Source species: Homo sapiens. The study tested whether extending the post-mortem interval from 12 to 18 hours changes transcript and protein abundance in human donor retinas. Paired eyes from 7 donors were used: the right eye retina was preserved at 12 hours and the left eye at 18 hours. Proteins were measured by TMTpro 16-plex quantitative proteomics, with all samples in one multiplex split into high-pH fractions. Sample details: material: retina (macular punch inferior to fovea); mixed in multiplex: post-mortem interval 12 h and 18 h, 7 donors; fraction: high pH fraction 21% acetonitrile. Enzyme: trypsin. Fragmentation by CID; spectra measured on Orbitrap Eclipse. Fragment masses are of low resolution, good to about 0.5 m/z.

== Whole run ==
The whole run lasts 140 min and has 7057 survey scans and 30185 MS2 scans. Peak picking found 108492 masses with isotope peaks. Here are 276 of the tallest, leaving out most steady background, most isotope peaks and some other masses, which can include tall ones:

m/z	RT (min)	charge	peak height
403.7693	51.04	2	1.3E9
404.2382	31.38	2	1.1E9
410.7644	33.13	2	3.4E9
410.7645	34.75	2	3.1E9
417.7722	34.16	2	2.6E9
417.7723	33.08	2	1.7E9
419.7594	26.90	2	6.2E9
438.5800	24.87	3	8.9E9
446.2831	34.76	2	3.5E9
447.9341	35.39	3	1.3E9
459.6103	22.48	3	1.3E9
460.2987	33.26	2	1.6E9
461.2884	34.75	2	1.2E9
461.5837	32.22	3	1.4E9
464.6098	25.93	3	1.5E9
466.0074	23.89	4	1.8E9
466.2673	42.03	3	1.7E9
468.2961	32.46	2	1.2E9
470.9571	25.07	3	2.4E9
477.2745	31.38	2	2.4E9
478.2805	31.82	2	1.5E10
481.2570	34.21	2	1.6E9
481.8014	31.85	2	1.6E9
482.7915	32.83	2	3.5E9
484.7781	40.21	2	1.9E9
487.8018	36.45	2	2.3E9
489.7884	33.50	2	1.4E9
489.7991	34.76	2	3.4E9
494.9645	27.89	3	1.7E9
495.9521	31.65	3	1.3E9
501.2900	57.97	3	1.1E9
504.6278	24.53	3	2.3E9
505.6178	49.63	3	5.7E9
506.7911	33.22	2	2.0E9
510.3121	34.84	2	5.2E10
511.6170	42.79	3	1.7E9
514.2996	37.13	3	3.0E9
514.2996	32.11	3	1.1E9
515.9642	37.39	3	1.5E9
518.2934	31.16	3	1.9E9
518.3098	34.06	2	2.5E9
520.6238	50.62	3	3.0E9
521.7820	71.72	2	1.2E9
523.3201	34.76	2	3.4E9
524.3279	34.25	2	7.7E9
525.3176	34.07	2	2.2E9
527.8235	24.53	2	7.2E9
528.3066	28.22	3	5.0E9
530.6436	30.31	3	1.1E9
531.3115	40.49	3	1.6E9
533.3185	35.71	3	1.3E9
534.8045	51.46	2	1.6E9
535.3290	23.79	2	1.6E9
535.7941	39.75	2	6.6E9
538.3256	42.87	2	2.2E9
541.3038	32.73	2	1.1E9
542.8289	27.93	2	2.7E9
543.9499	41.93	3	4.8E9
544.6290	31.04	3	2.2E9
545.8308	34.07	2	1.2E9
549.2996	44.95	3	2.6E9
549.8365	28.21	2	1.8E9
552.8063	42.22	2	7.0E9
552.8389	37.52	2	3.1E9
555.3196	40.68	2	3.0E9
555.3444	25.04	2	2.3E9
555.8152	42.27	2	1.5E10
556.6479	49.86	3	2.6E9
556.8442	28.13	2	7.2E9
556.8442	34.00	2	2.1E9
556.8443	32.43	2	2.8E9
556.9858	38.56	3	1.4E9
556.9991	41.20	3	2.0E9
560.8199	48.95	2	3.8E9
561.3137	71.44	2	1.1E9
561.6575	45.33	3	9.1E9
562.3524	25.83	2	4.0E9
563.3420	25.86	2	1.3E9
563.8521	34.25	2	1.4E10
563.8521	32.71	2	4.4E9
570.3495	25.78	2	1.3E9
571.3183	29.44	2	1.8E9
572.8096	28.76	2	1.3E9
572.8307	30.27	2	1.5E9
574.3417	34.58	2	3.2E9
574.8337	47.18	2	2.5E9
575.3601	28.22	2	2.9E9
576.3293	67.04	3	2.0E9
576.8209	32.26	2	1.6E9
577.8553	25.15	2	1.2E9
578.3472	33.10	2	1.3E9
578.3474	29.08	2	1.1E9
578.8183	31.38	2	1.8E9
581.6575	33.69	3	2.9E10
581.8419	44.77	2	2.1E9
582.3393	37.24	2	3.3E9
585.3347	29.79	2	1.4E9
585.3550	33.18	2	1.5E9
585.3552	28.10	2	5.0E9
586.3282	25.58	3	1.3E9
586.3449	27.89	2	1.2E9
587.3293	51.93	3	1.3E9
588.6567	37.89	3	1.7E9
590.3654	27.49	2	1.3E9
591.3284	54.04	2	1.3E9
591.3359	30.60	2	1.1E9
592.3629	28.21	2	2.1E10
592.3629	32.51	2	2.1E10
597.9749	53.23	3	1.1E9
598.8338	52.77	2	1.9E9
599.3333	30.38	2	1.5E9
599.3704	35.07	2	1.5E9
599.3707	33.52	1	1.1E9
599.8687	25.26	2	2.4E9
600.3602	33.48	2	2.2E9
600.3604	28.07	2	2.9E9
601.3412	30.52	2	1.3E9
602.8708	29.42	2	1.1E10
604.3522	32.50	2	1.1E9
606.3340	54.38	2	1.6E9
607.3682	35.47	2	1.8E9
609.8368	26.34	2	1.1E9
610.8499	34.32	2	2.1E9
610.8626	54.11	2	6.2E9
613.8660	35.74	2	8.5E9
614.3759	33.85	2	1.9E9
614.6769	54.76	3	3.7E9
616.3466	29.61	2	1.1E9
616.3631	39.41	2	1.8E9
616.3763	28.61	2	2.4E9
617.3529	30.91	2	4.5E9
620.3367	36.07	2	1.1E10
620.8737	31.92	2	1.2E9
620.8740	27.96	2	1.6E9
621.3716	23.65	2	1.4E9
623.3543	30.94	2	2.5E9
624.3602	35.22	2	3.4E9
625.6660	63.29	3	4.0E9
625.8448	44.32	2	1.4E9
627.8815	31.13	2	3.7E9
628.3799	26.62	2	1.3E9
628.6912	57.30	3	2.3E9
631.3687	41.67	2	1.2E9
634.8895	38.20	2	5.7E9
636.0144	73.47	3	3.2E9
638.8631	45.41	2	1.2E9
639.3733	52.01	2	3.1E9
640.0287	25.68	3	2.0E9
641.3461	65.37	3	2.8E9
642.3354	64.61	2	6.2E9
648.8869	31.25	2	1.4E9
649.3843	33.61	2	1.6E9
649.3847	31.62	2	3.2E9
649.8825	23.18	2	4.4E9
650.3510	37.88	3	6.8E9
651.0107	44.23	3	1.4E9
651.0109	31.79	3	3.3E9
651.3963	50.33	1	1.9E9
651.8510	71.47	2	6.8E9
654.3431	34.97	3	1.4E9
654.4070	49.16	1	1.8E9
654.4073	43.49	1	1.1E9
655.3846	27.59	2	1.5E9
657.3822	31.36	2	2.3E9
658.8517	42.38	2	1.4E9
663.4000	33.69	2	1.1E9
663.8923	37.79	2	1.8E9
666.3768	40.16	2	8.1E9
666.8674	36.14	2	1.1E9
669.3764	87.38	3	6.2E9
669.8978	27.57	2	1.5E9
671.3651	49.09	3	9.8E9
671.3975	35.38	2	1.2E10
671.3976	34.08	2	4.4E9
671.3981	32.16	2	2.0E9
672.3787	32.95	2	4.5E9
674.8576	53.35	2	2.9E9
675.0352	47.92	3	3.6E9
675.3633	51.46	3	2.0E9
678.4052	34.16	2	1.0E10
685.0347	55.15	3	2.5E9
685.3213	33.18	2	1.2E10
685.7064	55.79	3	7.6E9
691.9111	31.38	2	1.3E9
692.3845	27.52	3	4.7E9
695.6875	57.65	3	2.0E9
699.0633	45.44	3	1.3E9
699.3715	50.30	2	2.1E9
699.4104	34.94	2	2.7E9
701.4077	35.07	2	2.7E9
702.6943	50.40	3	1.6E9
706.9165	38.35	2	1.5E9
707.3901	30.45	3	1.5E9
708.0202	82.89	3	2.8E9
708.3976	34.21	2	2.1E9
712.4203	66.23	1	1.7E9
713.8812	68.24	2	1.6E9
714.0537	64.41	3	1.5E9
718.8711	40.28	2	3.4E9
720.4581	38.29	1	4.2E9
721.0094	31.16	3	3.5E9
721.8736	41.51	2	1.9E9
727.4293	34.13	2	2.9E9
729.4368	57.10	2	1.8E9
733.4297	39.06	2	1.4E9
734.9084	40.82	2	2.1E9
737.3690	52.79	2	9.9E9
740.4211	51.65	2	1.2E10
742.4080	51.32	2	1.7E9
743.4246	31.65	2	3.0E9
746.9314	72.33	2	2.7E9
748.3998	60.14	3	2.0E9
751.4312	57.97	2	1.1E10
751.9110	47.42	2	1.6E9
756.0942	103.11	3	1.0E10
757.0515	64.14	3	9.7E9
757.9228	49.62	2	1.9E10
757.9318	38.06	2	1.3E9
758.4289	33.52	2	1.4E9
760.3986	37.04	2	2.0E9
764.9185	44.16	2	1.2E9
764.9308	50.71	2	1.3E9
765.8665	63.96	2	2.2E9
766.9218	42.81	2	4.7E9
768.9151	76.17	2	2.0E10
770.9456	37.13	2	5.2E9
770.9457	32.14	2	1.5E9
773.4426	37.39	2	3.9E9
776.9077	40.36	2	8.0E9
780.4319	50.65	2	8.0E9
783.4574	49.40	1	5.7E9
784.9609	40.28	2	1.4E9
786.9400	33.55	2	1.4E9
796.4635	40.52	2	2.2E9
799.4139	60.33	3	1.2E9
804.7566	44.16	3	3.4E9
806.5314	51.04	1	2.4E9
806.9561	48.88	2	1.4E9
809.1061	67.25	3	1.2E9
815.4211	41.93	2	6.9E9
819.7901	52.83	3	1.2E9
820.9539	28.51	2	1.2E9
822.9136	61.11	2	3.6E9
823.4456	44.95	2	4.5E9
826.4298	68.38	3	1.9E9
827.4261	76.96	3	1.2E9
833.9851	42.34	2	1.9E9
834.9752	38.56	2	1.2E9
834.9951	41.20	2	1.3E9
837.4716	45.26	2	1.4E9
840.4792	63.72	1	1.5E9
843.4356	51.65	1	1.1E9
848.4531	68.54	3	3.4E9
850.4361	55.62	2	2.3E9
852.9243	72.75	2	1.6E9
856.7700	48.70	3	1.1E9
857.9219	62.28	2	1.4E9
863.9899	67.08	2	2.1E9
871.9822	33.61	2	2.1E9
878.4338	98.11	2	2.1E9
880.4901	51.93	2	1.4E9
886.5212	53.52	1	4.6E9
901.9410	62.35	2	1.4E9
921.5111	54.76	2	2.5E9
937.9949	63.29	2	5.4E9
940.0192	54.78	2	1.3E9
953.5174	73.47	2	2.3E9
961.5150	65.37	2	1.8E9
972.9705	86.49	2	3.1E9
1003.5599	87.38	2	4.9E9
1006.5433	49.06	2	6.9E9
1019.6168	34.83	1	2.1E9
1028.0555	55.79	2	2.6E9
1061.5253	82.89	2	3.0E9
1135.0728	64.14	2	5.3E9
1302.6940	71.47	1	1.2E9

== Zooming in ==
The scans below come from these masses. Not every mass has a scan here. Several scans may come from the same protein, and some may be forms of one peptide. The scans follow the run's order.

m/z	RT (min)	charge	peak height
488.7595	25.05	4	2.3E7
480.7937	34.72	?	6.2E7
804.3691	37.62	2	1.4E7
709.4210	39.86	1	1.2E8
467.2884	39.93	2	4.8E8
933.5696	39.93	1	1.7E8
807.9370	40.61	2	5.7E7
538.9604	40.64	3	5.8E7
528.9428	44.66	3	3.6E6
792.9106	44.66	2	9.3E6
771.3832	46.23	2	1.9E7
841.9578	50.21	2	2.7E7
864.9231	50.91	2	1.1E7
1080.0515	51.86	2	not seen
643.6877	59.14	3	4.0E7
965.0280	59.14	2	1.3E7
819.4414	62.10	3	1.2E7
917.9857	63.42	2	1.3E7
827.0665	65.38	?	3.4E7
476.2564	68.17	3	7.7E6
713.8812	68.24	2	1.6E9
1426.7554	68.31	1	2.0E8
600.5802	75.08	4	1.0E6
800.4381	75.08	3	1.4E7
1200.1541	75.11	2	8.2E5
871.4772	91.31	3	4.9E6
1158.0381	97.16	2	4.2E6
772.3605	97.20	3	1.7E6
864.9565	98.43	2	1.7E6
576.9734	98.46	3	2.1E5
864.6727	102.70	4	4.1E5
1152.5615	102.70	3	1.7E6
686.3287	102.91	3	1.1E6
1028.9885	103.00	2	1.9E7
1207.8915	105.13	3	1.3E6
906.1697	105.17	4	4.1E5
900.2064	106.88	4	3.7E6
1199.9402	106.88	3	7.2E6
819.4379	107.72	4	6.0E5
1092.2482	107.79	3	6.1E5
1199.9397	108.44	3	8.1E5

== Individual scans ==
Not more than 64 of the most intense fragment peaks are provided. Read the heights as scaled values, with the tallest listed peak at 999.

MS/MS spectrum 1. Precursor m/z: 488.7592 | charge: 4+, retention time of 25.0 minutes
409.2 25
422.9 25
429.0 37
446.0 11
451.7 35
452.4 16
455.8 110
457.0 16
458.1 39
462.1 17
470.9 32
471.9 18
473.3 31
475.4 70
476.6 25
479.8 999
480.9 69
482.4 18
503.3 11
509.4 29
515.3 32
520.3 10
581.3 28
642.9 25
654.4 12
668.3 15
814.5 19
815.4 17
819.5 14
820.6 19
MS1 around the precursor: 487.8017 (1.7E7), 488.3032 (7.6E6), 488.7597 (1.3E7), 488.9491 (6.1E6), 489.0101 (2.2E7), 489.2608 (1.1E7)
Sequence: VAHSDK[TMTpro]PGSTSTASFR
P(correct): 99%
Fragment ions:
* 409.2 = y3
* 479.8 = y4
* 480.9 = y4 M+1
* 581.3 = y5
* 642.9 = b10 2+

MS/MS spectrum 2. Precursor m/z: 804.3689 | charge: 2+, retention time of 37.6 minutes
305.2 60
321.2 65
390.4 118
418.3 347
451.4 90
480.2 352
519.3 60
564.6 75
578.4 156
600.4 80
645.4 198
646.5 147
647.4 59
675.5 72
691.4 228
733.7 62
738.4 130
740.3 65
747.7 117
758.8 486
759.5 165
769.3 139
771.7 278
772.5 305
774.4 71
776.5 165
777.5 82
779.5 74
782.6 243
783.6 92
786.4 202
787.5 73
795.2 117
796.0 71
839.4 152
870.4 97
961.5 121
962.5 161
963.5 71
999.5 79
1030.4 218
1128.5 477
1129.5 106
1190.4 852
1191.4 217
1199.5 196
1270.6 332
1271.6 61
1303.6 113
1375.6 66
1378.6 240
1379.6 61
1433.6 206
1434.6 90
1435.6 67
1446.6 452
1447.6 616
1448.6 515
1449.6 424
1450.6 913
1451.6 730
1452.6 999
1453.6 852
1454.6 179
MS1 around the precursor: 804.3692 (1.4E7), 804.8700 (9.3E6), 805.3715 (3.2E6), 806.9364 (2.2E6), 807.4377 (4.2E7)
Sequence: [TMTpro]-LC[Carbamidomethyl]C[Carbamidomethyl]TC[Carbamidomethyl]EAAYR
P(correct): 99%
Fragment ions:
* 305.2 = y5 2+
* 321.2 = y2-NH3
* 390.4 = a1
* 418.3 = b1
* 480.2 = y4
* 578.4 = b2
* 738.4 = b3
* 769.3 = y6
* 795.2 = p-H2O 2+
* 839.4 = b4
* 870.4 = y7
* 999.5 = b5
* 1030.4 = y8
* 1128.5 = b6
* 1129.5 = b6 M+1
* 1190.4 = y9
* 1191.4 = y9 M+1
* 1199.5 = b7
* 1270.6 = b8
* 1271.6 = b8 M+1
* 1433.6 = b9
* 1434.6 = b9 M+1

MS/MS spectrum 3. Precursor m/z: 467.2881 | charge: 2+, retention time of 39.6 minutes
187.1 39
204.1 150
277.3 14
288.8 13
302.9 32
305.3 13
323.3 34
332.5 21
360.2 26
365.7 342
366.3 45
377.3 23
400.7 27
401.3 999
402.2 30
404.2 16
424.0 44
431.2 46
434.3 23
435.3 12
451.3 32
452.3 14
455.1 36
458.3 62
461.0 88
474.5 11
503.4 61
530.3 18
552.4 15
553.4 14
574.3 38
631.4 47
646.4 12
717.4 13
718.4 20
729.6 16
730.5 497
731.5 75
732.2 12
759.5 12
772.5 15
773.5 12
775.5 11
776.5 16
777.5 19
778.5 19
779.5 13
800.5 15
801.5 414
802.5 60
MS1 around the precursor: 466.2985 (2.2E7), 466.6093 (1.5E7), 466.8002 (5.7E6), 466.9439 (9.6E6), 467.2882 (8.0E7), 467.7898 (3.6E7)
Sequence: [TMTpro]-VVAGVAN
P(correct): 99%
Fragment ions:
* 187.1 = y2-NH3
* 204.1 = y2
* 360.2 = y4
* 431.2 = y5
* 458.3 = p-H2O 2+
* 503.4 = b2
* 574.3 = b3
* 631.4 = b4
* 730.5 = b5
* 731.5 = b5 M+1
* 801.5 = b6
* 802.5 = b6 M+1

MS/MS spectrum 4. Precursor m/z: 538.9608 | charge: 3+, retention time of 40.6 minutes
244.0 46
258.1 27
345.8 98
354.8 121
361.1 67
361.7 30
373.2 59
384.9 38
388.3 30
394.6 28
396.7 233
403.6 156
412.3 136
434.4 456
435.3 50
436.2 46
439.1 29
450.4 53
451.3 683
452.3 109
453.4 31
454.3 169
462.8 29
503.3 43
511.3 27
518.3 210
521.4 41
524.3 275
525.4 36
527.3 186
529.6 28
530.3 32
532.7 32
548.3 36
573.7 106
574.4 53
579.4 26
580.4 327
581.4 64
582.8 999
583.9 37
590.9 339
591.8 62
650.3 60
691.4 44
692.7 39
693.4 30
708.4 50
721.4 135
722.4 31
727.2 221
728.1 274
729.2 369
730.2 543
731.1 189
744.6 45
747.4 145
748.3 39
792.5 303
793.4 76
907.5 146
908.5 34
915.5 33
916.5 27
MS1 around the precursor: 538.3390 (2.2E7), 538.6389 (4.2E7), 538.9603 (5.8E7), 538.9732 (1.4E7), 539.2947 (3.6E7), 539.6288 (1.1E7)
Sequence: [TMTpro]-MVDAADQEK[TMTpro]
P(correct): 99%
Fragment ions:
* 354.8 = y3 2+
* 396.7 = b5 2+
* 412.3 = y4 2+
* 451.3 = y1
* 452.3 = y1 M+1
* 454.3 = b6 2+
* 518.3 = b7 2+
* 580.4 = y2
* 581.4 = y2 M+1
* 582.8 = b8 2+
* 650.3 = b3
* 691.4 = y3-NH3
* 708.4 = y3
* 721.4 = b4
* 722.4 = b4 M+1
* 792.5 = b5
* 793.4 = b5 M+1
* 907.5 = b6
* 908.5 = b6 M+1

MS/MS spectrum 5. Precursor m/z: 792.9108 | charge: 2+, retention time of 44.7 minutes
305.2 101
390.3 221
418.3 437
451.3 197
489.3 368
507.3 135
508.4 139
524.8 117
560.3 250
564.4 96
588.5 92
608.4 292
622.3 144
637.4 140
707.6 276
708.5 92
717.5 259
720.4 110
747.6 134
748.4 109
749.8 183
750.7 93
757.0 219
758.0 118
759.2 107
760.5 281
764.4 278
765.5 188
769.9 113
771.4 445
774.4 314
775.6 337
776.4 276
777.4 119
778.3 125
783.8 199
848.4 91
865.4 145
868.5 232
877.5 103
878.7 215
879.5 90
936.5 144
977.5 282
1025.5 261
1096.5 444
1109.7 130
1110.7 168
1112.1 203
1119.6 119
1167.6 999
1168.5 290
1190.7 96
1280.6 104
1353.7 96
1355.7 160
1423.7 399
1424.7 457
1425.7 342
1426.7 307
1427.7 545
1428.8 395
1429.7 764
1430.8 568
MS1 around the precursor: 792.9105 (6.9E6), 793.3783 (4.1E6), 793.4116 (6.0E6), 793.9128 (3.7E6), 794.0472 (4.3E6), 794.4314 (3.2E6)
Sequence: [TMTpro]-LAAC[Carbamidomethyl]GAEAAAYGR
P(correct): 99%
Fragment ions:
* 390.3 = a1
* 418.3 = b1
* 489.3 = b2
* 560.3 = b3
* 608.4 = y6
* 720.4 = b4
* 777.4 = b5
* 848.4 = b6 or y9-NH3
* 865.4 = y9
* 977.5 = b7
* 1025.5 = y10
* 1096.5 = y11
* 1119.6 = b9
* 1167.6 = y12
* 1168.5 = y12 M+1
* 1190.7 = b10
* 1353.7 = b11

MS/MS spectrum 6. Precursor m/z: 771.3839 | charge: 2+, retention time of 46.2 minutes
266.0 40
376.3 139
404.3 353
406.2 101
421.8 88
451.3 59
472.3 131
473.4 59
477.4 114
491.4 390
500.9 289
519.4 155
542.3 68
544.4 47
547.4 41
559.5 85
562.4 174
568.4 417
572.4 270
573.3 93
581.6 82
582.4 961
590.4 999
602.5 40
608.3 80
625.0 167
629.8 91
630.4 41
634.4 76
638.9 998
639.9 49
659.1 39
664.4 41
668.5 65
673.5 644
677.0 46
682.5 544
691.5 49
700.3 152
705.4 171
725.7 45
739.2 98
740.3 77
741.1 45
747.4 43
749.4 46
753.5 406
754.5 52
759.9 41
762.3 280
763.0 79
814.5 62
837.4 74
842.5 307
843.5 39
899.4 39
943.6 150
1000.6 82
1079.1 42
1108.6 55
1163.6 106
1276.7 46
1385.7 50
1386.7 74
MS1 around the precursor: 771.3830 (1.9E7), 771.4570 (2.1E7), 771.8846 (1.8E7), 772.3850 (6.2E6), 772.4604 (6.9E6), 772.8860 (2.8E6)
Sequence: [TMTpro]-ELSAHTGYLSC[Carbamidomethyl]
P(correct): 99%
Fragment ions:
* 266.0 = y2
* 406.2 = a1
* 421.8 = b5 2+
* 472.3 = b6 2+
* 500.9 = b7 2+
* 519.4 = a2
* 542.3 = y4
* 547.4 = b2
* 582.4 = b8 2+
* 634.4 = b3
* 638.9 = b9 2+
* 682.5 = b10 2+
* 700.3 = y6
* 705.4 = b4
* 762.3 = p-H2O 2+
* 814.5 = a5
* 837.4 = y7
* 842.5 = b5
* 843.5 = b5 M+1
* 943.6 = b6
* 1000.6 = b7
* 1108.6 = y10
* 1163.6 = b8
* 1276.7 = b9

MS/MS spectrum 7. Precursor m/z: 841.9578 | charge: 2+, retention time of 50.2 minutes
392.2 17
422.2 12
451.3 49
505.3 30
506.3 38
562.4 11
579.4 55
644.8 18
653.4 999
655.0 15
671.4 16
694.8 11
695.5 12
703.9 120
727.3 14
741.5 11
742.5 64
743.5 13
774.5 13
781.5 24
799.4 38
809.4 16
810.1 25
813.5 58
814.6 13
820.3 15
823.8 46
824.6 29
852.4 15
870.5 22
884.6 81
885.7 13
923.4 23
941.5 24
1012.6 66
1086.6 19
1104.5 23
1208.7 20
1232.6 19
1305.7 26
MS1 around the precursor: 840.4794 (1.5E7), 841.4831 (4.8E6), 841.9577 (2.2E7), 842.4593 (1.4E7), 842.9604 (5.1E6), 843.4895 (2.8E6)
Sequence: EFTPPVQAAYQK[TMTpro]
P(correct): 99%
Fragment ions:
* 451.3 = y1
* 579.4 = y2
* 653.4 = y9 2+
* 703.9 = y10 2+
* 742.5 = y3
* 743.5 = y3 M+1
* 781.5 = b7-H2O
* 799.4 = b7
* 813.5 = y4
* 814.6 = y4 M+1
* 852.4 = b8-H2O
* 870.5 = b8
* 884.6 = y5
* 885.7 = y5 M+1
* 923.4 = b9-H2O
* 941.5 = b9
* 1012.6 = y6
* 1086.6 = b10-H2O
* 1104.5 = b10
* 1232.6 = b11
* 1305.7 = y9

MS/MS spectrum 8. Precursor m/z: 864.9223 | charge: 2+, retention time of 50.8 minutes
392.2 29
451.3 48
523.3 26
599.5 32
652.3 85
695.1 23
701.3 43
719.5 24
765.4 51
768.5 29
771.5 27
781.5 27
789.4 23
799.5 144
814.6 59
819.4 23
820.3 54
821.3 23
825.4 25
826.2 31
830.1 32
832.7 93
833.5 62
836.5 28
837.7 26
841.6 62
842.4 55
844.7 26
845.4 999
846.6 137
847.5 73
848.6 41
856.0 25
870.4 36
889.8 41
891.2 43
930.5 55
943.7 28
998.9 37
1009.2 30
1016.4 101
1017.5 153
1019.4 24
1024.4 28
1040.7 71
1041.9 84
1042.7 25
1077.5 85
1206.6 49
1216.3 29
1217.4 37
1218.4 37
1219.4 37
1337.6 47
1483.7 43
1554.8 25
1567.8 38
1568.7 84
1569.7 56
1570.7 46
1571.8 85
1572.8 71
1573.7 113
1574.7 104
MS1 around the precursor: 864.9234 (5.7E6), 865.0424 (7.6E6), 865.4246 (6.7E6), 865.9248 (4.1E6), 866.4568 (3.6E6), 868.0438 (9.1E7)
Sequence: [TMTpro]-SMEFAPC[Carbamidomethyl]QVEAR
P(correct): 90%
Fragment ions:
* 392.2 = b1
* 523.3 = b2
* 652.3 = b3
* 771.5 = a4
* 781.5 = b4-H2O
* 799.5 = b4
* 856.0 = p-H2O 2+
* 870.4 = b5
* 930.5 = y8
* 1077.5 = y9
* 1206.6 = y10
* 1483.7 = b10
* 1554.8 = b11

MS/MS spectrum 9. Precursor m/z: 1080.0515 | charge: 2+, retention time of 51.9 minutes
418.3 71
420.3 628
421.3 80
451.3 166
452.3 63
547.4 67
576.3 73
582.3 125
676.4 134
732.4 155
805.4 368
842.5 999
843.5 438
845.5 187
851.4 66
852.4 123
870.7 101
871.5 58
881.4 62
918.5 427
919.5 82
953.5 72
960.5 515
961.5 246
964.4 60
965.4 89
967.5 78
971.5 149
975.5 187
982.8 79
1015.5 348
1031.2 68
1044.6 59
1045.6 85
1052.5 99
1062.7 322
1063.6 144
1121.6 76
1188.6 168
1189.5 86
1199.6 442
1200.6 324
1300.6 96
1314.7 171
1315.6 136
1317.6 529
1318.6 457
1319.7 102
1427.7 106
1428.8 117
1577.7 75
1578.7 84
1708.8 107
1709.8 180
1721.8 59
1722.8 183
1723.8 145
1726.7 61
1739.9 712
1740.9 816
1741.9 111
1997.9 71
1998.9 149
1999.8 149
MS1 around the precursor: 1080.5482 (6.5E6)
Sequence: [TMTpro]-DPSQIDNNEPYMK[TMTpro]
P(correct): 99%
Fragment ions:
* 420.3 = b1
* 421.3 = b1 M+1
* 451.3 = y1
* 452.3 = y1 M+1
* 576.3 = a3
* 582.3 = y2
* 732.4 = b4
* 842.5 = y4
* 843.5 = y4 M+1
* 845.5 = b5
* 870.7 = y12 2+
* 953.5 = y5-H2O
* 960.5 = b6
* 961.5 = b6 M+1
* 971.5 = y5
* 1188.6 = b8
* 1189.5 = b8 M+1
* 1199.6 = y7
* 1200.6 = y7 M+1
* 1300.6 = b9-NH3
* 1314.7 = y8
* 1315.6 = y8 M+1
* 1317.6 = b9
* 1318.6 = b9 M+1
* 1427.7 = y9
* 1428.8 = y9 M+1
* 1577.7 = b11
* 1578.7 = b11 M+1
* 1708.8 = b12
* 1721.8 = y12-H2O
* 1722.8 = y12-NH3
* 1723.8 = y12-NH3 M+1
* 1739.9 = y12
* 1740.9 = y12 M+1

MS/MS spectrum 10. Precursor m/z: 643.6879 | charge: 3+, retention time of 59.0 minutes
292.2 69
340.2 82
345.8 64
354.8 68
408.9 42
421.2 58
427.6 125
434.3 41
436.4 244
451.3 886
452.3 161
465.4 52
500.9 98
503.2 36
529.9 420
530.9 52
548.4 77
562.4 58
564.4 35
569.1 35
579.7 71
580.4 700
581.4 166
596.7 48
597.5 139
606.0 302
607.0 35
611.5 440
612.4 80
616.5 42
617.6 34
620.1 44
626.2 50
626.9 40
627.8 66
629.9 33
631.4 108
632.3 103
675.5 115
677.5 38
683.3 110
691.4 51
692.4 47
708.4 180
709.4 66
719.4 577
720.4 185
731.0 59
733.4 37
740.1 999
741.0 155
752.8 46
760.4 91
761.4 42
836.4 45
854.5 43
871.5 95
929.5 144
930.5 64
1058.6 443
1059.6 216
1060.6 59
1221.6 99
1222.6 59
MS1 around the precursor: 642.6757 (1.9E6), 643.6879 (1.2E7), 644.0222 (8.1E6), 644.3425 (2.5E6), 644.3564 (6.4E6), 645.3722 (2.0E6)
Sequence: [TMTpro]-EN[Deamidated]GLPLEYQEK[TMTpro]
P(correct): 95%
Fragment ions:
* 354.8 = y3 2+
* 408.9 = b5 2+
* 436.4 = y4 2+
* 451.3 = y1
* 452.3 = y1 M+1
* 465.4 = b6 2+
* 500.9 = y5 2+
* 529.9 = b7 2+
* 562.4 = y2-H2O
* 580.4 = y2
* 581.4 = y2 M+1
* 606.0 = y7 2+
* 611.5 = b8 2+
* 675.5 = b9 2+
* 708.4 = y3
* 709.4 = y3 M+1
* 719.4 = b4
* 720.4 = b4 M+1
* 731.0 = b10-H2O 2+
* 740.1 = b10 2+
* 854.5 = y4-NH3
* 871.5 = y4
* 929.5 = b6
* 930.5 = b6 M+1
* 1058.6 = b7
* 1059.6 = b7 M+1
* 1221.6 = b8
* 1222.6 = b8 M+1

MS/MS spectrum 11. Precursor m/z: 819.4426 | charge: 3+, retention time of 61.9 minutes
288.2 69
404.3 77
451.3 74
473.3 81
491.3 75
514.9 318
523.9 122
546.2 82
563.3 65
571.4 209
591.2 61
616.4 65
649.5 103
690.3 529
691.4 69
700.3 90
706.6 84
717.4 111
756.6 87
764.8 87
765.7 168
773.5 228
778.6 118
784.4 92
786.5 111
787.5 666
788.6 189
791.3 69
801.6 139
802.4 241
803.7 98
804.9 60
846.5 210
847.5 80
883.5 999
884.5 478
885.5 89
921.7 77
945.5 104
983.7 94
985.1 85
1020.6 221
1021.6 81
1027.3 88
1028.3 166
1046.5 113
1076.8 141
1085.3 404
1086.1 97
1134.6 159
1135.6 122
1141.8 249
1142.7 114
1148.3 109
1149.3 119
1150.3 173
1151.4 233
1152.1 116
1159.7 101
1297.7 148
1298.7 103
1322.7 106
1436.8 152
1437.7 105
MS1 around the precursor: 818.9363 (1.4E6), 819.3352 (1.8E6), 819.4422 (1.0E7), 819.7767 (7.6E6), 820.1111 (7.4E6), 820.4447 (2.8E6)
Sequence: [TMTpro]-VSPEEVTIYNHPGIQAELR
P(correct): 99%
Fragment ions:
* 288.2 = y2
* 404.3 = b1
* 473.3 = b2-H2O
* 491.3 = b2
* 523.9 = b7 2+
* 616.4 = y5
* 649.5 = y11 2+
* 717.4 = b4
* 756.6 = y13 2+
* 778.6 = b11-H2O 2+
* 786.5 = y7
* 787.5 = b11 2+
* 846.5 = b5
* 847.5 = b5 M+1
* 883.5 = y8
* 884.5 = y8 M+1
* 945.5 = b6
* 983.7 = y17 2+
* 985.1 = b15 2+
* 1020.6 = y9 or b16 2+
* 1027.3 = y18 2+
* 1046.5 = b7
* 1085.3 = b17 2+
* 1134.6 = y10
* 1135.6 = y10 M+1
* 1141.8 = b18 2+
* 1159.7 = b8
* 1297.7 = y11
* 1298.7 = y11 M+1
* 1322.7 = b9
* 1436.8 = b10
* 1437.7 = b10 M+1

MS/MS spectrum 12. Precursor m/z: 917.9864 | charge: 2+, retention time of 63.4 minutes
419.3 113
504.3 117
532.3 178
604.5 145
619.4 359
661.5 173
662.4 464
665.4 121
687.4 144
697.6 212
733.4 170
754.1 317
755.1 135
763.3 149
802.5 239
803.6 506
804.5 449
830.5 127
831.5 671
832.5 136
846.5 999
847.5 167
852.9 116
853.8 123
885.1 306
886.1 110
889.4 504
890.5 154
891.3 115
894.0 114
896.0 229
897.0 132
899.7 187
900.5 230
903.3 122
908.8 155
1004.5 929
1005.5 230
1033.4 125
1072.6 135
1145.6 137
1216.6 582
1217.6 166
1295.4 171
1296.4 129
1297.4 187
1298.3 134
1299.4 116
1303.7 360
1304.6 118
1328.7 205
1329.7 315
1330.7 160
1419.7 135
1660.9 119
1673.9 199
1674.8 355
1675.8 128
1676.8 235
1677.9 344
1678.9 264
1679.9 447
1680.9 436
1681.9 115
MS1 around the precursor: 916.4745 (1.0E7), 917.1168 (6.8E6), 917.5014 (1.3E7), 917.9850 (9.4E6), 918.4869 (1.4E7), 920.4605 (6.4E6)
Sequence: [TMTpro]-GGLSPDLQSMEQIR
P(correct): 99%
Fragment ions:
* 419.3 = b2
* 504.3 = a3
* 532.3 = b3
* 619.4 = b4
* 763.3 = y6
* 831.5 = b6
* 832.5 = b6 M+1
* 1004.5 = y8
* 1005.5 = y8 M+1
* 1072.6 = b8
* 1216.6 = y10
* 1217.6 = y10 M+1
* 1303.7 = y11
* 1304.6 = y11 M+1
* 1419.7 = b11
* 1660.9 = b13

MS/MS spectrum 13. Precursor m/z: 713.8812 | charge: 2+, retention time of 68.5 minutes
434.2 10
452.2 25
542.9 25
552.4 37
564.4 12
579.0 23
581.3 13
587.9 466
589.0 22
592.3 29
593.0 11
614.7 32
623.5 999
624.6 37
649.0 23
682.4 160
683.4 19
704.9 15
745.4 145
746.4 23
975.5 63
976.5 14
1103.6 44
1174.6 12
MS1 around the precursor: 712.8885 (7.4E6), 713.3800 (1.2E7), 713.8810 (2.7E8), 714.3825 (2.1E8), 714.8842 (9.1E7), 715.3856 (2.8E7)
Sequence: [TMTpro]-EFTPPVQAAY
P(correct): 99%
Fragment ions:
* 452.2 = y4
* 581.3 = b2
* 682.4 = b3
* 683.4 = b3 M+1
* 745.4 = y7
* 746.4 = y7 M+1
* 1103.6 = b7
* 1174.6 = b8

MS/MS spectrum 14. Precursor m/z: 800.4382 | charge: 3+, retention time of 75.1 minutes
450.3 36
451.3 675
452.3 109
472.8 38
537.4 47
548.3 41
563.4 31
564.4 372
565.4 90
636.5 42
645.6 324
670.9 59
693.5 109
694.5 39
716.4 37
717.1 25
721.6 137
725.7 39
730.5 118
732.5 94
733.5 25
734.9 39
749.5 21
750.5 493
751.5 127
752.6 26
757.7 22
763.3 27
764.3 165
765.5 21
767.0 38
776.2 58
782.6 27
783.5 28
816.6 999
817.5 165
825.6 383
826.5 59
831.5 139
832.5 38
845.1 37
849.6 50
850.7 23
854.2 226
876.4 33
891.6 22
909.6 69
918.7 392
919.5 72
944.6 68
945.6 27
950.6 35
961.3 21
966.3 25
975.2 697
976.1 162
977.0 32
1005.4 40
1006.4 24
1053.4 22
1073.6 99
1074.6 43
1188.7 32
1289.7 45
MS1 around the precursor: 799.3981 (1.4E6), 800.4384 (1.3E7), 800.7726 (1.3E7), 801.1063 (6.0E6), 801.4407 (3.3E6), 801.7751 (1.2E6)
Sequence: [TMTpro]-NVDVVLEDTC[Carbamidomethyl]TVGEIK[TMTpro]
P(correct): 99%
Fragment ions:
* 451.3 = y1
* 452.3 = y1 M+1
* 564.4 = y2
* 565.4 = y2 M+1
* 645.6 = b9 2+
* 693.5 = y3
* 694.5 = y3 M+1
* 732.5 = b4 or y4-H2O
* 750.5 = y4
* 751.5 = y4 M+1
* 816.6 = b12-H2O 2+
* 825.6 = b12 2+
* 831.5 = b5
* 849.6 = y5
* 850.7 = y5 M+1
* 854.2 = b13 2+
* 918.7 = b14 2+
* 944.6 = b6
* 945.6 = b6 M+1
* 950.6 = y6
* 975.2 = b15 2+
* 1073.6 = b7
* 1074.6 = b7 M+1
* 1188.7 = b8
* 1289.7 = b9

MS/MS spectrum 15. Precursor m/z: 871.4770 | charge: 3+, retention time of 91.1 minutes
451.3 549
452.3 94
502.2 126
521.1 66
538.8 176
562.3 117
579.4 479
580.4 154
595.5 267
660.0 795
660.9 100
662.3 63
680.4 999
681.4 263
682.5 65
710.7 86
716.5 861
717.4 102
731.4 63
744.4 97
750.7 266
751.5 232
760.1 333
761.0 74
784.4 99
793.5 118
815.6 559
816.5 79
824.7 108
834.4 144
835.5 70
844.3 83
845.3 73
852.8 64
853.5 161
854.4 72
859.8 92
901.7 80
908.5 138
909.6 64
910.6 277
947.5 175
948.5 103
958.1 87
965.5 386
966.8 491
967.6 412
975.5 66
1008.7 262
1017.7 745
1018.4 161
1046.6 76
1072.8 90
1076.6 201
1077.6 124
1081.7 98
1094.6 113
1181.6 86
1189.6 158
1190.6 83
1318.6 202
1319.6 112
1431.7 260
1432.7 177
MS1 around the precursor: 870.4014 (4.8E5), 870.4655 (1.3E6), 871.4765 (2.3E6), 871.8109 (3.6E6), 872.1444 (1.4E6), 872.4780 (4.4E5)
Sequence: [TMTpro]-ESLAELELELSEGDITQK[TMTpro]
P(correct): 99%
Fragment ions:
* 451.3 = y1
* 452.3 = y1 M+1
* 562.3 = y2-NH3
* 579.4 = y2
* 580.4 = y2 M+1
* 595.5 = b8 2+
* 660.0 = b9 2+
* 662.3 = y3-H2O
* 680.4 = y3
* 681.4 = y3 M+1
* 716.5 = b10 2+
* 760.1 = b11 2+
* 793.5 = y4
* 815.6 = b12-H2O 2+
* 824.7 = b12 2+ or y12-H2O 2+
* 834.4 = b5
* 835.5 = b5 M+1
* 852.8 = b13 2+
* 908.5 = y5
* 909.6 = y5 M+1
* 910.6 = b14 2+
* 947.5 = b6
* 958.1 = b15-H2O 2+
* 965.5 = y6
* 966.8 = b15 2+
* 1008.7 = b16-H2O 2+
* 1017.7 = b16 2+
* 1046.6 = y16 2+
* 1076.6 = b7
* 1081.7 = b17 2+
* 1094.6 = y7
* 1181.6 = y8
* 1189.6 = b8
* 1190.6 = b8 M+1
* 1318.6 = b9
* 1319.6 = b9 M+1
* 1431.7 = b10
* 1432.7 = b10 M+1

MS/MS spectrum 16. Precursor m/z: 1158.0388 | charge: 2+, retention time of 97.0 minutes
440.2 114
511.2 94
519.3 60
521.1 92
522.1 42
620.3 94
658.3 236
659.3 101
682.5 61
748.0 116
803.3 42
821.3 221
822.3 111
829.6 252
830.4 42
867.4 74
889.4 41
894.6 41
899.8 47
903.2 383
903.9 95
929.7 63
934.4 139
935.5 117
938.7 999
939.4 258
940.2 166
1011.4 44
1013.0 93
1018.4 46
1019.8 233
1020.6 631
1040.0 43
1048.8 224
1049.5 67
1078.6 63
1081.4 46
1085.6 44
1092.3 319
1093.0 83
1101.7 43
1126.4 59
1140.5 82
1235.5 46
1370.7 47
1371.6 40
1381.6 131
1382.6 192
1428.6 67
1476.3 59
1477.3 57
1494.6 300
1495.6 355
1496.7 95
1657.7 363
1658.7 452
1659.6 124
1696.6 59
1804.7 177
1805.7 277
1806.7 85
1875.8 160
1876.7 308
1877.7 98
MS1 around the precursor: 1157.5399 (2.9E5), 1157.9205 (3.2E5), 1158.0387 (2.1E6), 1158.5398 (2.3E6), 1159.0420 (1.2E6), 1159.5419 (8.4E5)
Sequence: [TMTpro]-DVTGPDEESFLYFAYGSN
P(correct): 99%
Fragment ions:
* 440.2 = y4
* 511.2 = y5
* 519.3 = b2
* 620.3 = b3
* 658.3 = y6
* 803.3 = y7-H2O
* 821.3 = y7
* 822.3 = y7 M+1
* 889.4 = b6
* 934.4 = y8
* 1018.4 = b7
* 1081.4 = y9
* 1381.6 = b10
* 1494.6 = b11
* 1657.7 = b12
* 1658.7 = b12 M+1
* 1804.7 = b13
* 1875.8 = b14

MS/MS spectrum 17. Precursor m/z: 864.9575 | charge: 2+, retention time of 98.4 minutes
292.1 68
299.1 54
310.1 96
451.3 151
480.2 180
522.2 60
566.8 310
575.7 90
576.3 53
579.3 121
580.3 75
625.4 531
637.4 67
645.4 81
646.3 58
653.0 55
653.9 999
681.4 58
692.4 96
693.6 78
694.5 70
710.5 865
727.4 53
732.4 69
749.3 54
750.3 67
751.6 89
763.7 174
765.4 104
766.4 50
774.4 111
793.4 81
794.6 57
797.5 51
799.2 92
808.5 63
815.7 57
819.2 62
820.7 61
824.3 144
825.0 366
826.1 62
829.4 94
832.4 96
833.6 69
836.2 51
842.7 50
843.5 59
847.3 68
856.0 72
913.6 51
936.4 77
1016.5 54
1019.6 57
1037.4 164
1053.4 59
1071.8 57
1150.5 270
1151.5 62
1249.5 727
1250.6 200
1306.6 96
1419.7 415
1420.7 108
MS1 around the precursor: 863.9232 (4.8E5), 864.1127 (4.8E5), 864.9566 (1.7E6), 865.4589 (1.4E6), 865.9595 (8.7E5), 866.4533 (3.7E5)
Sequence: [TMTpro]-EEMELTLVGLQY
P(correct): 99%
Fragment ions:
* 292.1 = y2-H2O
* 310.1 = y2
* 480.2 = y4
* 579.3 = y5
* 692.4 = y6
* 793.4 = y7
* 856.0 = p-H2O 2+
* 936.4 = b5
* 1019.6 = b6-H2O
* 1037.4 = b6
* 1150.5 = b7
* 1151.5 = b7 M+1
* 1249.5 = b8
* 1250.6 = b8 M+1
* 1306.6 = b9
* 1419.7 = b10
* 1420.7 = b10 M+1

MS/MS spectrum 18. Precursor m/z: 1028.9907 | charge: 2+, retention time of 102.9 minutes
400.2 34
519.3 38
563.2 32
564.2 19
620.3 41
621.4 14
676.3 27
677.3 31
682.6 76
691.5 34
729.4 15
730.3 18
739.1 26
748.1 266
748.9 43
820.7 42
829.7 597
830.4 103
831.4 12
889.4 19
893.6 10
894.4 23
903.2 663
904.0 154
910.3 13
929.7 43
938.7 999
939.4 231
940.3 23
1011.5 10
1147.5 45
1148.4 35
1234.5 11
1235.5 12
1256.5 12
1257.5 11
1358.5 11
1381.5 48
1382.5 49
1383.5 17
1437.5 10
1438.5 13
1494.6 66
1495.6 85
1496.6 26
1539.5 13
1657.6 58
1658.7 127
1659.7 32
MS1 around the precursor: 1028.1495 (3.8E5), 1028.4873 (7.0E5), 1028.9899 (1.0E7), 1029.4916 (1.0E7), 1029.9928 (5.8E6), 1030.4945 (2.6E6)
Relative to scan 16, the neutral mass is about 258.10 Da lighter. Recurring here: that scan's b2, b3, b6, b10, b11 and b12. Moved by the same mass: that scan's y6 to 400.2 (y3 here), y7 to 563.2 (y4 here), y8 to 676.3 (y5 here).
Sequence: [TMTpro]-DVTGPDEESFLYFAY
P(correct): 90%
Fragment ions:
* 400.2 = y3
* 519.3 = b2
* 563.2 = y4
* 620.3 = b3
* 621.4 = b3 M+1
* 676.3 = y5
* 677.3 = b4
* 889.4 = b6
* 1147.5 = b8
* 1148.4 = b8 M+1
* 1234.5 = b9
* 1381.5 = b10
* 1382.5 = b10 M+1
* 1494.6 = b11
* 1657.6 = b12

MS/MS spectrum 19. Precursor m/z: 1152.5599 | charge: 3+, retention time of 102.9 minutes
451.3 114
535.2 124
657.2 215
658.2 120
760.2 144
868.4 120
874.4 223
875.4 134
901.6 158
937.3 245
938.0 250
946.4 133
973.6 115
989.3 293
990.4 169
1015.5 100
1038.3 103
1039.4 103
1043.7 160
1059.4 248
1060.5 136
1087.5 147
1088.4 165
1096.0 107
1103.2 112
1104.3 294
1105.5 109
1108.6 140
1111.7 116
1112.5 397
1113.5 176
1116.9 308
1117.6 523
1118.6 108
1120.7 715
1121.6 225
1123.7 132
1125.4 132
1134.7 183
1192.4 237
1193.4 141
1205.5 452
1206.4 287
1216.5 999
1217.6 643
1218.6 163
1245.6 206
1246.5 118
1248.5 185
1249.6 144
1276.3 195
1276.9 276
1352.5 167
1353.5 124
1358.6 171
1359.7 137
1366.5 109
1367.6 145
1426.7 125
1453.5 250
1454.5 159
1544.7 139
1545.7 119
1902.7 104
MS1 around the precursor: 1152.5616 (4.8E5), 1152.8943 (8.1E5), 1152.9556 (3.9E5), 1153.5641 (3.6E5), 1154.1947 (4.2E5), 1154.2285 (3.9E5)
Sequence: [TMTpro]-IELLQDAEPLDFNAETFTDDPLESESGR
P(correct): 90%
Fragment ions:
* 535.2 = y5
* 760.2 = y7-NH3
* 874.4 = y8
* 875.4 = y8 M+1
* 901.6 = b5
* 937.3 = b14 2+
* 989.3 = y9
* 990.4 = y9 M+1
* 1015.5 = y18 2+
* 1087.5 = b7
* 1104.3 = y10
* 1105.5 = y10 M+1
* 1116.9 = b17-H2O 2+
* 1120.7 = y20 2+
* 1205.5 = y11
* 1206.4 = y11 M+1
* 1216.5 = b8
* 1217.6 = b8 M+1
* 1352.5 = y12
* 1353.5 = y12 M+1
* 1426.7 = b10
* 1453.5 = y13
* 1454.5 = y13 M+1

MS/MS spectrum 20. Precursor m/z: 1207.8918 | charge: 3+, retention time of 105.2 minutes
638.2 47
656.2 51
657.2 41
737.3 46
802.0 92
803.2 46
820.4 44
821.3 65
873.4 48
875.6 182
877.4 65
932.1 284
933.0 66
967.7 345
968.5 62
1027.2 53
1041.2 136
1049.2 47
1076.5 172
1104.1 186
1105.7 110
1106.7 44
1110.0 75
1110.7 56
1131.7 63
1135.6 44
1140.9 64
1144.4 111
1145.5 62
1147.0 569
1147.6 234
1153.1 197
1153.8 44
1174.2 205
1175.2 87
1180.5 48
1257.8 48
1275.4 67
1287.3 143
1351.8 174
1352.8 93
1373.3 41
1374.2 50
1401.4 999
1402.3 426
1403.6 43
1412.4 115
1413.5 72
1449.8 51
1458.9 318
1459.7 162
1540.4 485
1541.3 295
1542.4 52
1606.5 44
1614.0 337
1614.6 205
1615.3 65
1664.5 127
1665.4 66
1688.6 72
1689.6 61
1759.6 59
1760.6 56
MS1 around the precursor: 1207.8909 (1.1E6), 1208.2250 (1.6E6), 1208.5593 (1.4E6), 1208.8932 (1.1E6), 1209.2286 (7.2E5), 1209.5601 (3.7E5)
Sequence: [TMTpro]-ANQDSGPGLSLEEFIAFEHPEEVDYM[Oxidation]TEF
P(correct): 99%
Fragment ions:
* 802.0 = b13 2+
* 820.4 = b5
* 821.3 = y6
* 875.6 = b14 2+
* 877.4 = b6
* 932.1 = b15 2+
* 967.7 = b16 2+
* 1041.2 = b17 2+
* 1049.2 = y8
* 1105.7 = b18 2+
* 1144.4 = b9
* 1145.5 = b9 M+1
* 1174.2 = b19 2+
* 1275.4 = y10
* 1287.3 = b21 2+
* 1351.8 = b22 2+
* 1373.3 = y23 2+
* 1401.4 = b23 2+ or y24 2+
* 1412.4 = y11
* 1413.5 = y11 M+1
* 1458.9 = b24 2+
* 1540.4 = b25 2+
* 1614.0 = b26 2+
* 1614.6 = y28-H2O 2+
* 1664.5 = b27 2+
* 1688.6 = y13
* 1689.6 = y13 M+1
* 1759.6 = y14
* 1760.6 = y14 M+1

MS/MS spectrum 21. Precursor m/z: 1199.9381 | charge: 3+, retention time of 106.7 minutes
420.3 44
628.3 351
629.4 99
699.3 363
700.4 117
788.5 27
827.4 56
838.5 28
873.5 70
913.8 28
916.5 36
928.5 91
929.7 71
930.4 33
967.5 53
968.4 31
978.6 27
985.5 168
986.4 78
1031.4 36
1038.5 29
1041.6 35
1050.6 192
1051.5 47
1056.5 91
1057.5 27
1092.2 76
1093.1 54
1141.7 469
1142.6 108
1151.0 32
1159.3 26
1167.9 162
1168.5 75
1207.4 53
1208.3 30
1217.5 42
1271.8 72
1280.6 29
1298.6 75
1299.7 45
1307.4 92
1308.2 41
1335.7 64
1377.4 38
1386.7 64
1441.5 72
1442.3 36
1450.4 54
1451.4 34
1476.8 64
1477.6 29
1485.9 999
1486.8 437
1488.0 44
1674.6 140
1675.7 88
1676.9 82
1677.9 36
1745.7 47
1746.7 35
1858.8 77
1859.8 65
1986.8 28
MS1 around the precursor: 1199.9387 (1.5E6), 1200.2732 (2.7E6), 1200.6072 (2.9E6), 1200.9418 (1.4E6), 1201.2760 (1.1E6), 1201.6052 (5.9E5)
Sequence: [TMTpro]-DPGGDGIDWGDDAVALQITVLEAGTQAPEGVAR
P(correct): 90%
Fragment ions:
* 420.3 = b1
* 628.3 = y6
* 629.4 = y6 M+1
* 699.3 = y7
* 700.4 = y7 M+1
* 827.4 = y8
* 916.5 = b7
* 928.5 = y9
* 967.5 = y10-H2O
* 985.5 = y10
* 986.4 = y10 M+1
* 1031.4 = b8
* 1041.6 = b18-H2O 2+
* 1050.6 = b18 2+
* 1056.5 = y11
* 1057.5 = y11 M+1
* 1141.7 = b20-H2O 2+
* 1168.5 = y12-NH3
* 1217.5 = b9
* 1271.8 = b22 2+
* 1280.6 = y13-H2O
* 1298.6 = y13
* 1299.7 = y13 M+1
* 1307.4 = b23 2+
* 1335.7 = b24 2+
* 1450.4 = b26 2+
* 1476.8 = b27-H2O 2+
* 1485.9 = b27 2+
* 1674.6 = b14
* 1675.7 = b14 M+1
* 1676.9 = b31 2+
* 1745.7 = b15
* 1746.7 = b15 M+1
* 1858.8 = b16
* 1859.8 = b16 M+1
* 1986.8 = b17

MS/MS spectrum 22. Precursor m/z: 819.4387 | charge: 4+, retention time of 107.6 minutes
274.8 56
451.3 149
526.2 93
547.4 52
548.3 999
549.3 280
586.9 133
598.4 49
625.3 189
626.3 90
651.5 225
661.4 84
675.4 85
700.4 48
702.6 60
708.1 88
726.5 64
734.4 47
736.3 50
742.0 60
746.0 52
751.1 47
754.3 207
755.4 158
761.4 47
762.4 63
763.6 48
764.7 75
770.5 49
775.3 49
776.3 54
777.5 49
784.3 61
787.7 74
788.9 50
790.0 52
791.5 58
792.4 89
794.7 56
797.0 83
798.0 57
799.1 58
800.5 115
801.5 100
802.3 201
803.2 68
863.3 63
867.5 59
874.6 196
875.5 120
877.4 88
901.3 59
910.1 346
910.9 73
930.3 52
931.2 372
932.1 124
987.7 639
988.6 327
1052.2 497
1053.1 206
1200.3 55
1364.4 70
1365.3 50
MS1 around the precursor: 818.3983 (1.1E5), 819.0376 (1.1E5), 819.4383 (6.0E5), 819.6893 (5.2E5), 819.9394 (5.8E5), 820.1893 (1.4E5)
Sequence: [TMTpro]-SSPVPEMLEESQELLEPVVDDVPK[TMTpro]
P(correct): 90%
Fragment ions:
* 274.8 = y2 2+
* 451.3 = y1
* 548.3 = y2
* 549.3 = y2 M+1
* 586.9 = y8 2+
* 651.5 = y9 2+
* 675.4 = b4
* 708.1 = y10 2+
* 754.3 = b5-H2O
* 762.4 = y4
* 874.6 = b13 2+
* 877.4 = y5
* 901.3 = b6
* 931.2 = b14 2+
* 987.7 = b15 2+
* 1052.2 = b16 2+
* 1364.4 = b22 2+

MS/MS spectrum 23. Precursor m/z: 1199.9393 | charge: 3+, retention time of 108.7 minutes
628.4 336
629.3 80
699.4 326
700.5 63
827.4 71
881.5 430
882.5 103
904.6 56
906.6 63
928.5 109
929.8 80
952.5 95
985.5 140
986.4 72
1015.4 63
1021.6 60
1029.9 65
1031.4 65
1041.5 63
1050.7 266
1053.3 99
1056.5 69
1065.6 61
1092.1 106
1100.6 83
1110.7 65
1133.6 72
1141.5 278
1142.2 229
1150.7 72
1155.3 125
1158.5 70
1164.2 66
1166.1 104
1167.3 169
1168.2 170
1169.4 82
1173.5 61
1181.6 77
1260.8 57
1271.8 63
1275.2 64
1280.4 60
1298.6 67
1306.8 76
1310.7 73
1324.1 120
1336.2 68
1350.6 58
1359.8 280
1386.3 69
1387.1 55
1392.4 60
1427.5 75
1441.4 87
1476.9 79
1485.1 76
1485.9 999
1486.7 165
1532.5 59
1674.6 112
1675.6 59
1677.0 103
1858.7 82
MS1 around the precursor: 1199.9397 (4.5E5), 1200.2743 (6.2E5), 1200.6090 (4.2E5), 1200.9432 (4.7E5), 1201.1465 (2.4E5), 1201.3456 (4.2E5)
Same precursor as scan 21, but 2 min later. The peaks in common include that scan's b31 2+, y6, y7, y8, y9, y10, y11 and y13.
Sequence: [TMTpro]-DPGGDGIDWGDDAVALQITVLEAGTQAPEGVAR
P(correct): 90%
Fragment ions:
* 628.4 = y6
* 629.3 = y6 M+1
* 699.4 = y7
* 700.5 = y7 M+1
* 827.4 = y8
* 928.5 = y9
* 929.8 = b16 2+
* 985.5 = y10
* 986.4 = y10 M+1
* 1031.4 = b8
* 1041.5 = b18-H2O 2+
* 1050.7 = b18 2+
* 1056.5 = y11
* 1092.1 = b19-H2O 2+
* 1141.5 = b20-H2O 2+
* 1150.7 = b20 2+
* 1271.8 = b22 2+
* 1275.2 = y25-H2O 2+
* 1298.6 = y13
* 1386.3 = b25 2+
* 1441.4 = b26-H2O 2+
* 1476.9 = b27-H2O 2+
* 1485.9 = b27 2+
* 1677.0 = b31 2+

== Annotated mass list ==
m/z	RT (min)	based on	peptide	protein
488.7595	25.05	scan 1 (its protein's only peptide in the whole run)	VAHSDK[TMTpro]PGSTSTASFR	VAPA (rests on one peptide)
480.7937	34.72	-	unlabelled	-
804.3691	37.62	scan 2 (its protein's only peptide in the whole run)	[TMTpro]-LC[Carbamidomethyl]C[Carbamidomethyl]TC[Carbamidomethyl]EAAYR	ZFYVE27 (rests on one peptide)
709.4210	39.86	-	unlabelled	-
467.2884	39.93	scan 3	[TMTpro]-VVAGVAN	HBB (or a close relative)
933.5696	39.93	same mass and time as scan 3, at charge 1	[TMTpro]-VVAGVAN	HBB (or a close relative)
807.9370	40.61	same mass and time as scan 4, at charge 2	[TMTpro]-MVDAADQEK[TMTpro]	ARL8A
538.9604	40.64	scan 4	[TMTpro]-MVDAADQEK[TMTpro]	ARL8A
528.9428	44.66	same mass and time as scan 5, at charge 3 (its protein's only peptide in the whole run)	[TMTpro]-LAAC[Carbamidomethyl]GAEAAAYGR	NDUFAF8 (rests on one peptide)
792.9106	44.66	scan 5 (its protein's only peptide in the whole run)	[TMTpro]-LAAC[Carbamidomethyl]GAEAAAYGR	NDUFAF8 (rests on one peptide)
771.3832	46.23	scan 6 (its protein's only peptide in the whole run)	[TMTpro]-ELSAHTGYLSC[Carbamidomethyl]	GNB3 (rests on one peptide)
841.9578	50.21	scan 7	EFTPPVQAAYQK[TMTpro]	HBB (or a close relative)
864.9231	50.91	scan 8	[TMTpro]-SMEFAPC[Carbamidomethyl]QVEAR	NUP210
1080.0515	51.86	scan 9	[TMTpro]-DPSQIDNNEPYMK[TMTpro]	EIF3I
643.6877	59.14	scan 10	[TMTpro]-EN[Deamidated]GLPLEYQEK[TMTpro]	GGCT
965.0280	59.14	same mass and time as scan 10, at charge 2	[TMTpro]-EN[Deamidated]GLPLEYQEK[TMTpro]	GGCT
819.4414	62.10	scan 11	[TMTpro]-VSPEEVTIYNHPGIQAELR	NUP210
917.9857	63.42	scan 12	[TMTpro]-GGLSPDLQSMEQIR	PPP1CA (or a close relative)
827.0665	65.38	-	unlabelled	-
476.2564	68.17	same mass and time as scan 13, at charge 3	[TMTpro]-EFTPPVQAAY	HBB (or a close relative)
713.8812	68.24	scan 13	[TMTpro]-EFTPPVQAAY	HBB (or a close relative)
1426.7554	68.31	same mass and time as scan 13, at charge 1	[TMTpro]-EFTPPVQAAY	HBB (or a close relative)
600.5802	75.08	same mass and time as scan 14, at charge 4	[TMTpro]-NVDVVLEDTC[Carbamidomethyl]TVGEIK[TMTpro]	FAF1
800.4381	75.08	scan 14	[TMTpro]-NVDVVLEDTC[Carbamidomethyl]TVGEIK[TMTpro]	FAF1
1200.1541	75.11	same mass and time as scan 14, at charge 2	[TMTpro]-NVDVVLEDTC[Carbamidomethyl]TVGEIK[TMTpro]	FAF1
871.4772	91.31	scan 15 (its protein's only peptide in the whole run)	[TMTpro]-ESLAELELELSEGDITQK[TMTpro]	DIP2A (rests on one peptide)
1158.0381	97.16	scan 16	[TMTpro]-DVTGPDEESFLYFAYGSN	GGCT
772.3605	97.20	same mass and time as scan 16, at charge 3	[TMTpro]-DVTGPDEESFLYFAYGSN	GGCT
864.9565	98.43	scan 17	[TMTpro]-EEMELTLVGLQY	ARL8A (or a close relative)
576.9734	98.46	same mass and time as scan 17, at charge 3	[TMTpro]-EEMELTLVGLQY	ARL8A (or a close relative)
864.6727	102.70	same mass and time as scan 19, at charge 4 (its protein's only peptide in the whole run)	[TMTpro]-IELLQDAEPLDFNAETFTDDPLESESGR	LMBRD2 (rests on one peptide)
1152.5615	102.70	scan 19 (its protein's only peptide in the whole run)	[TMTpro]-IELLQDAEPLDFNAETFTDDPLESESGR	LMBRD2 (rests on one peptide)
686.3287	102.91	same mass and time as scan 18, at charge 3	[TMTpro]-DVTGPDEESFLYFAY	GGCT
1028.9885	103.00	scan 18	[TMTpro]-DVTGPDEESFLYFAY	GGCT
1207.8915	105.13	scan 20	[TMTpro]-ANQDSGPGLSLEEFIAFEHPEEVDYM[Oxidation]TEF	RCN2
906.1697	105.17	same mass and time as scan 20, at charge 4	[TMTpro]-ANQDSGPGLSLEEFIAFEHPEEVDYM[Oxidation]TEF	RCN2
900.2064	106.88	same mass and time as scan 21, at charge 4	[TMTpro]-DPGGDGIDWGDDAVALQITVLEAGTQAPEGVAR	CDK5RAP3
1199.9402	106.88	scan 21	[TMTpro]-DPGGDGIDWGDDAVALQITVLEAGTQAPEGVAR	CDK5RAP3
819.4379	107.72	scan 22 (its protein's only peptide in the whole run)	[TMTpro]-SSPVPEMLEESQELLEPVVDDVPK[TMTpro]	DENND4C (rests on one peptide)
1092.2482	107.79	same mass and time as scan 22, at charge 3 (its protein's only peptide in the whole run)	[TMTpro]-SSPVPEMLEESQELLEPVVDDVPK[TMTpro]	DENND4C (rests on one peptide)
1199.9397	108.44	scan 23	[TMTpro]-DPGGDGIDWGDDAVALQITVLEAGTQAPEGVAR	CDK5RAP3

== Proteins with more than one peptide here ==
- Scans 3, 7 and 13: 3 peptides of Hemoglobin subunit beta (HBB, P68871). These scans cover residues 122-140 of its 147 residues. 1 of the peptides could also come from a close relative.
- Scans 4 and 17: 2 peptides of ADP-ribosylation factor-like protein 8A (ARL8A, Q96BM9). These scans cover residues 19-30 and 95-103 of its 186 residues. 1 of the peptides could also come from a close relative.
- Scans 8 and 11: 2 peptides of Nuclear pore membrane glycoprotein 210 (NUP210, Q8TEM1). These scans cover residues 537-548 and 897-915 of its 1887 residues.
- Scans 10, 16 and 18: 3 peptides of Gamma-glutamylcyclotransferase (GGCT, O75223). These scans cover residues 8-25 and 149-159 of its 188 residues.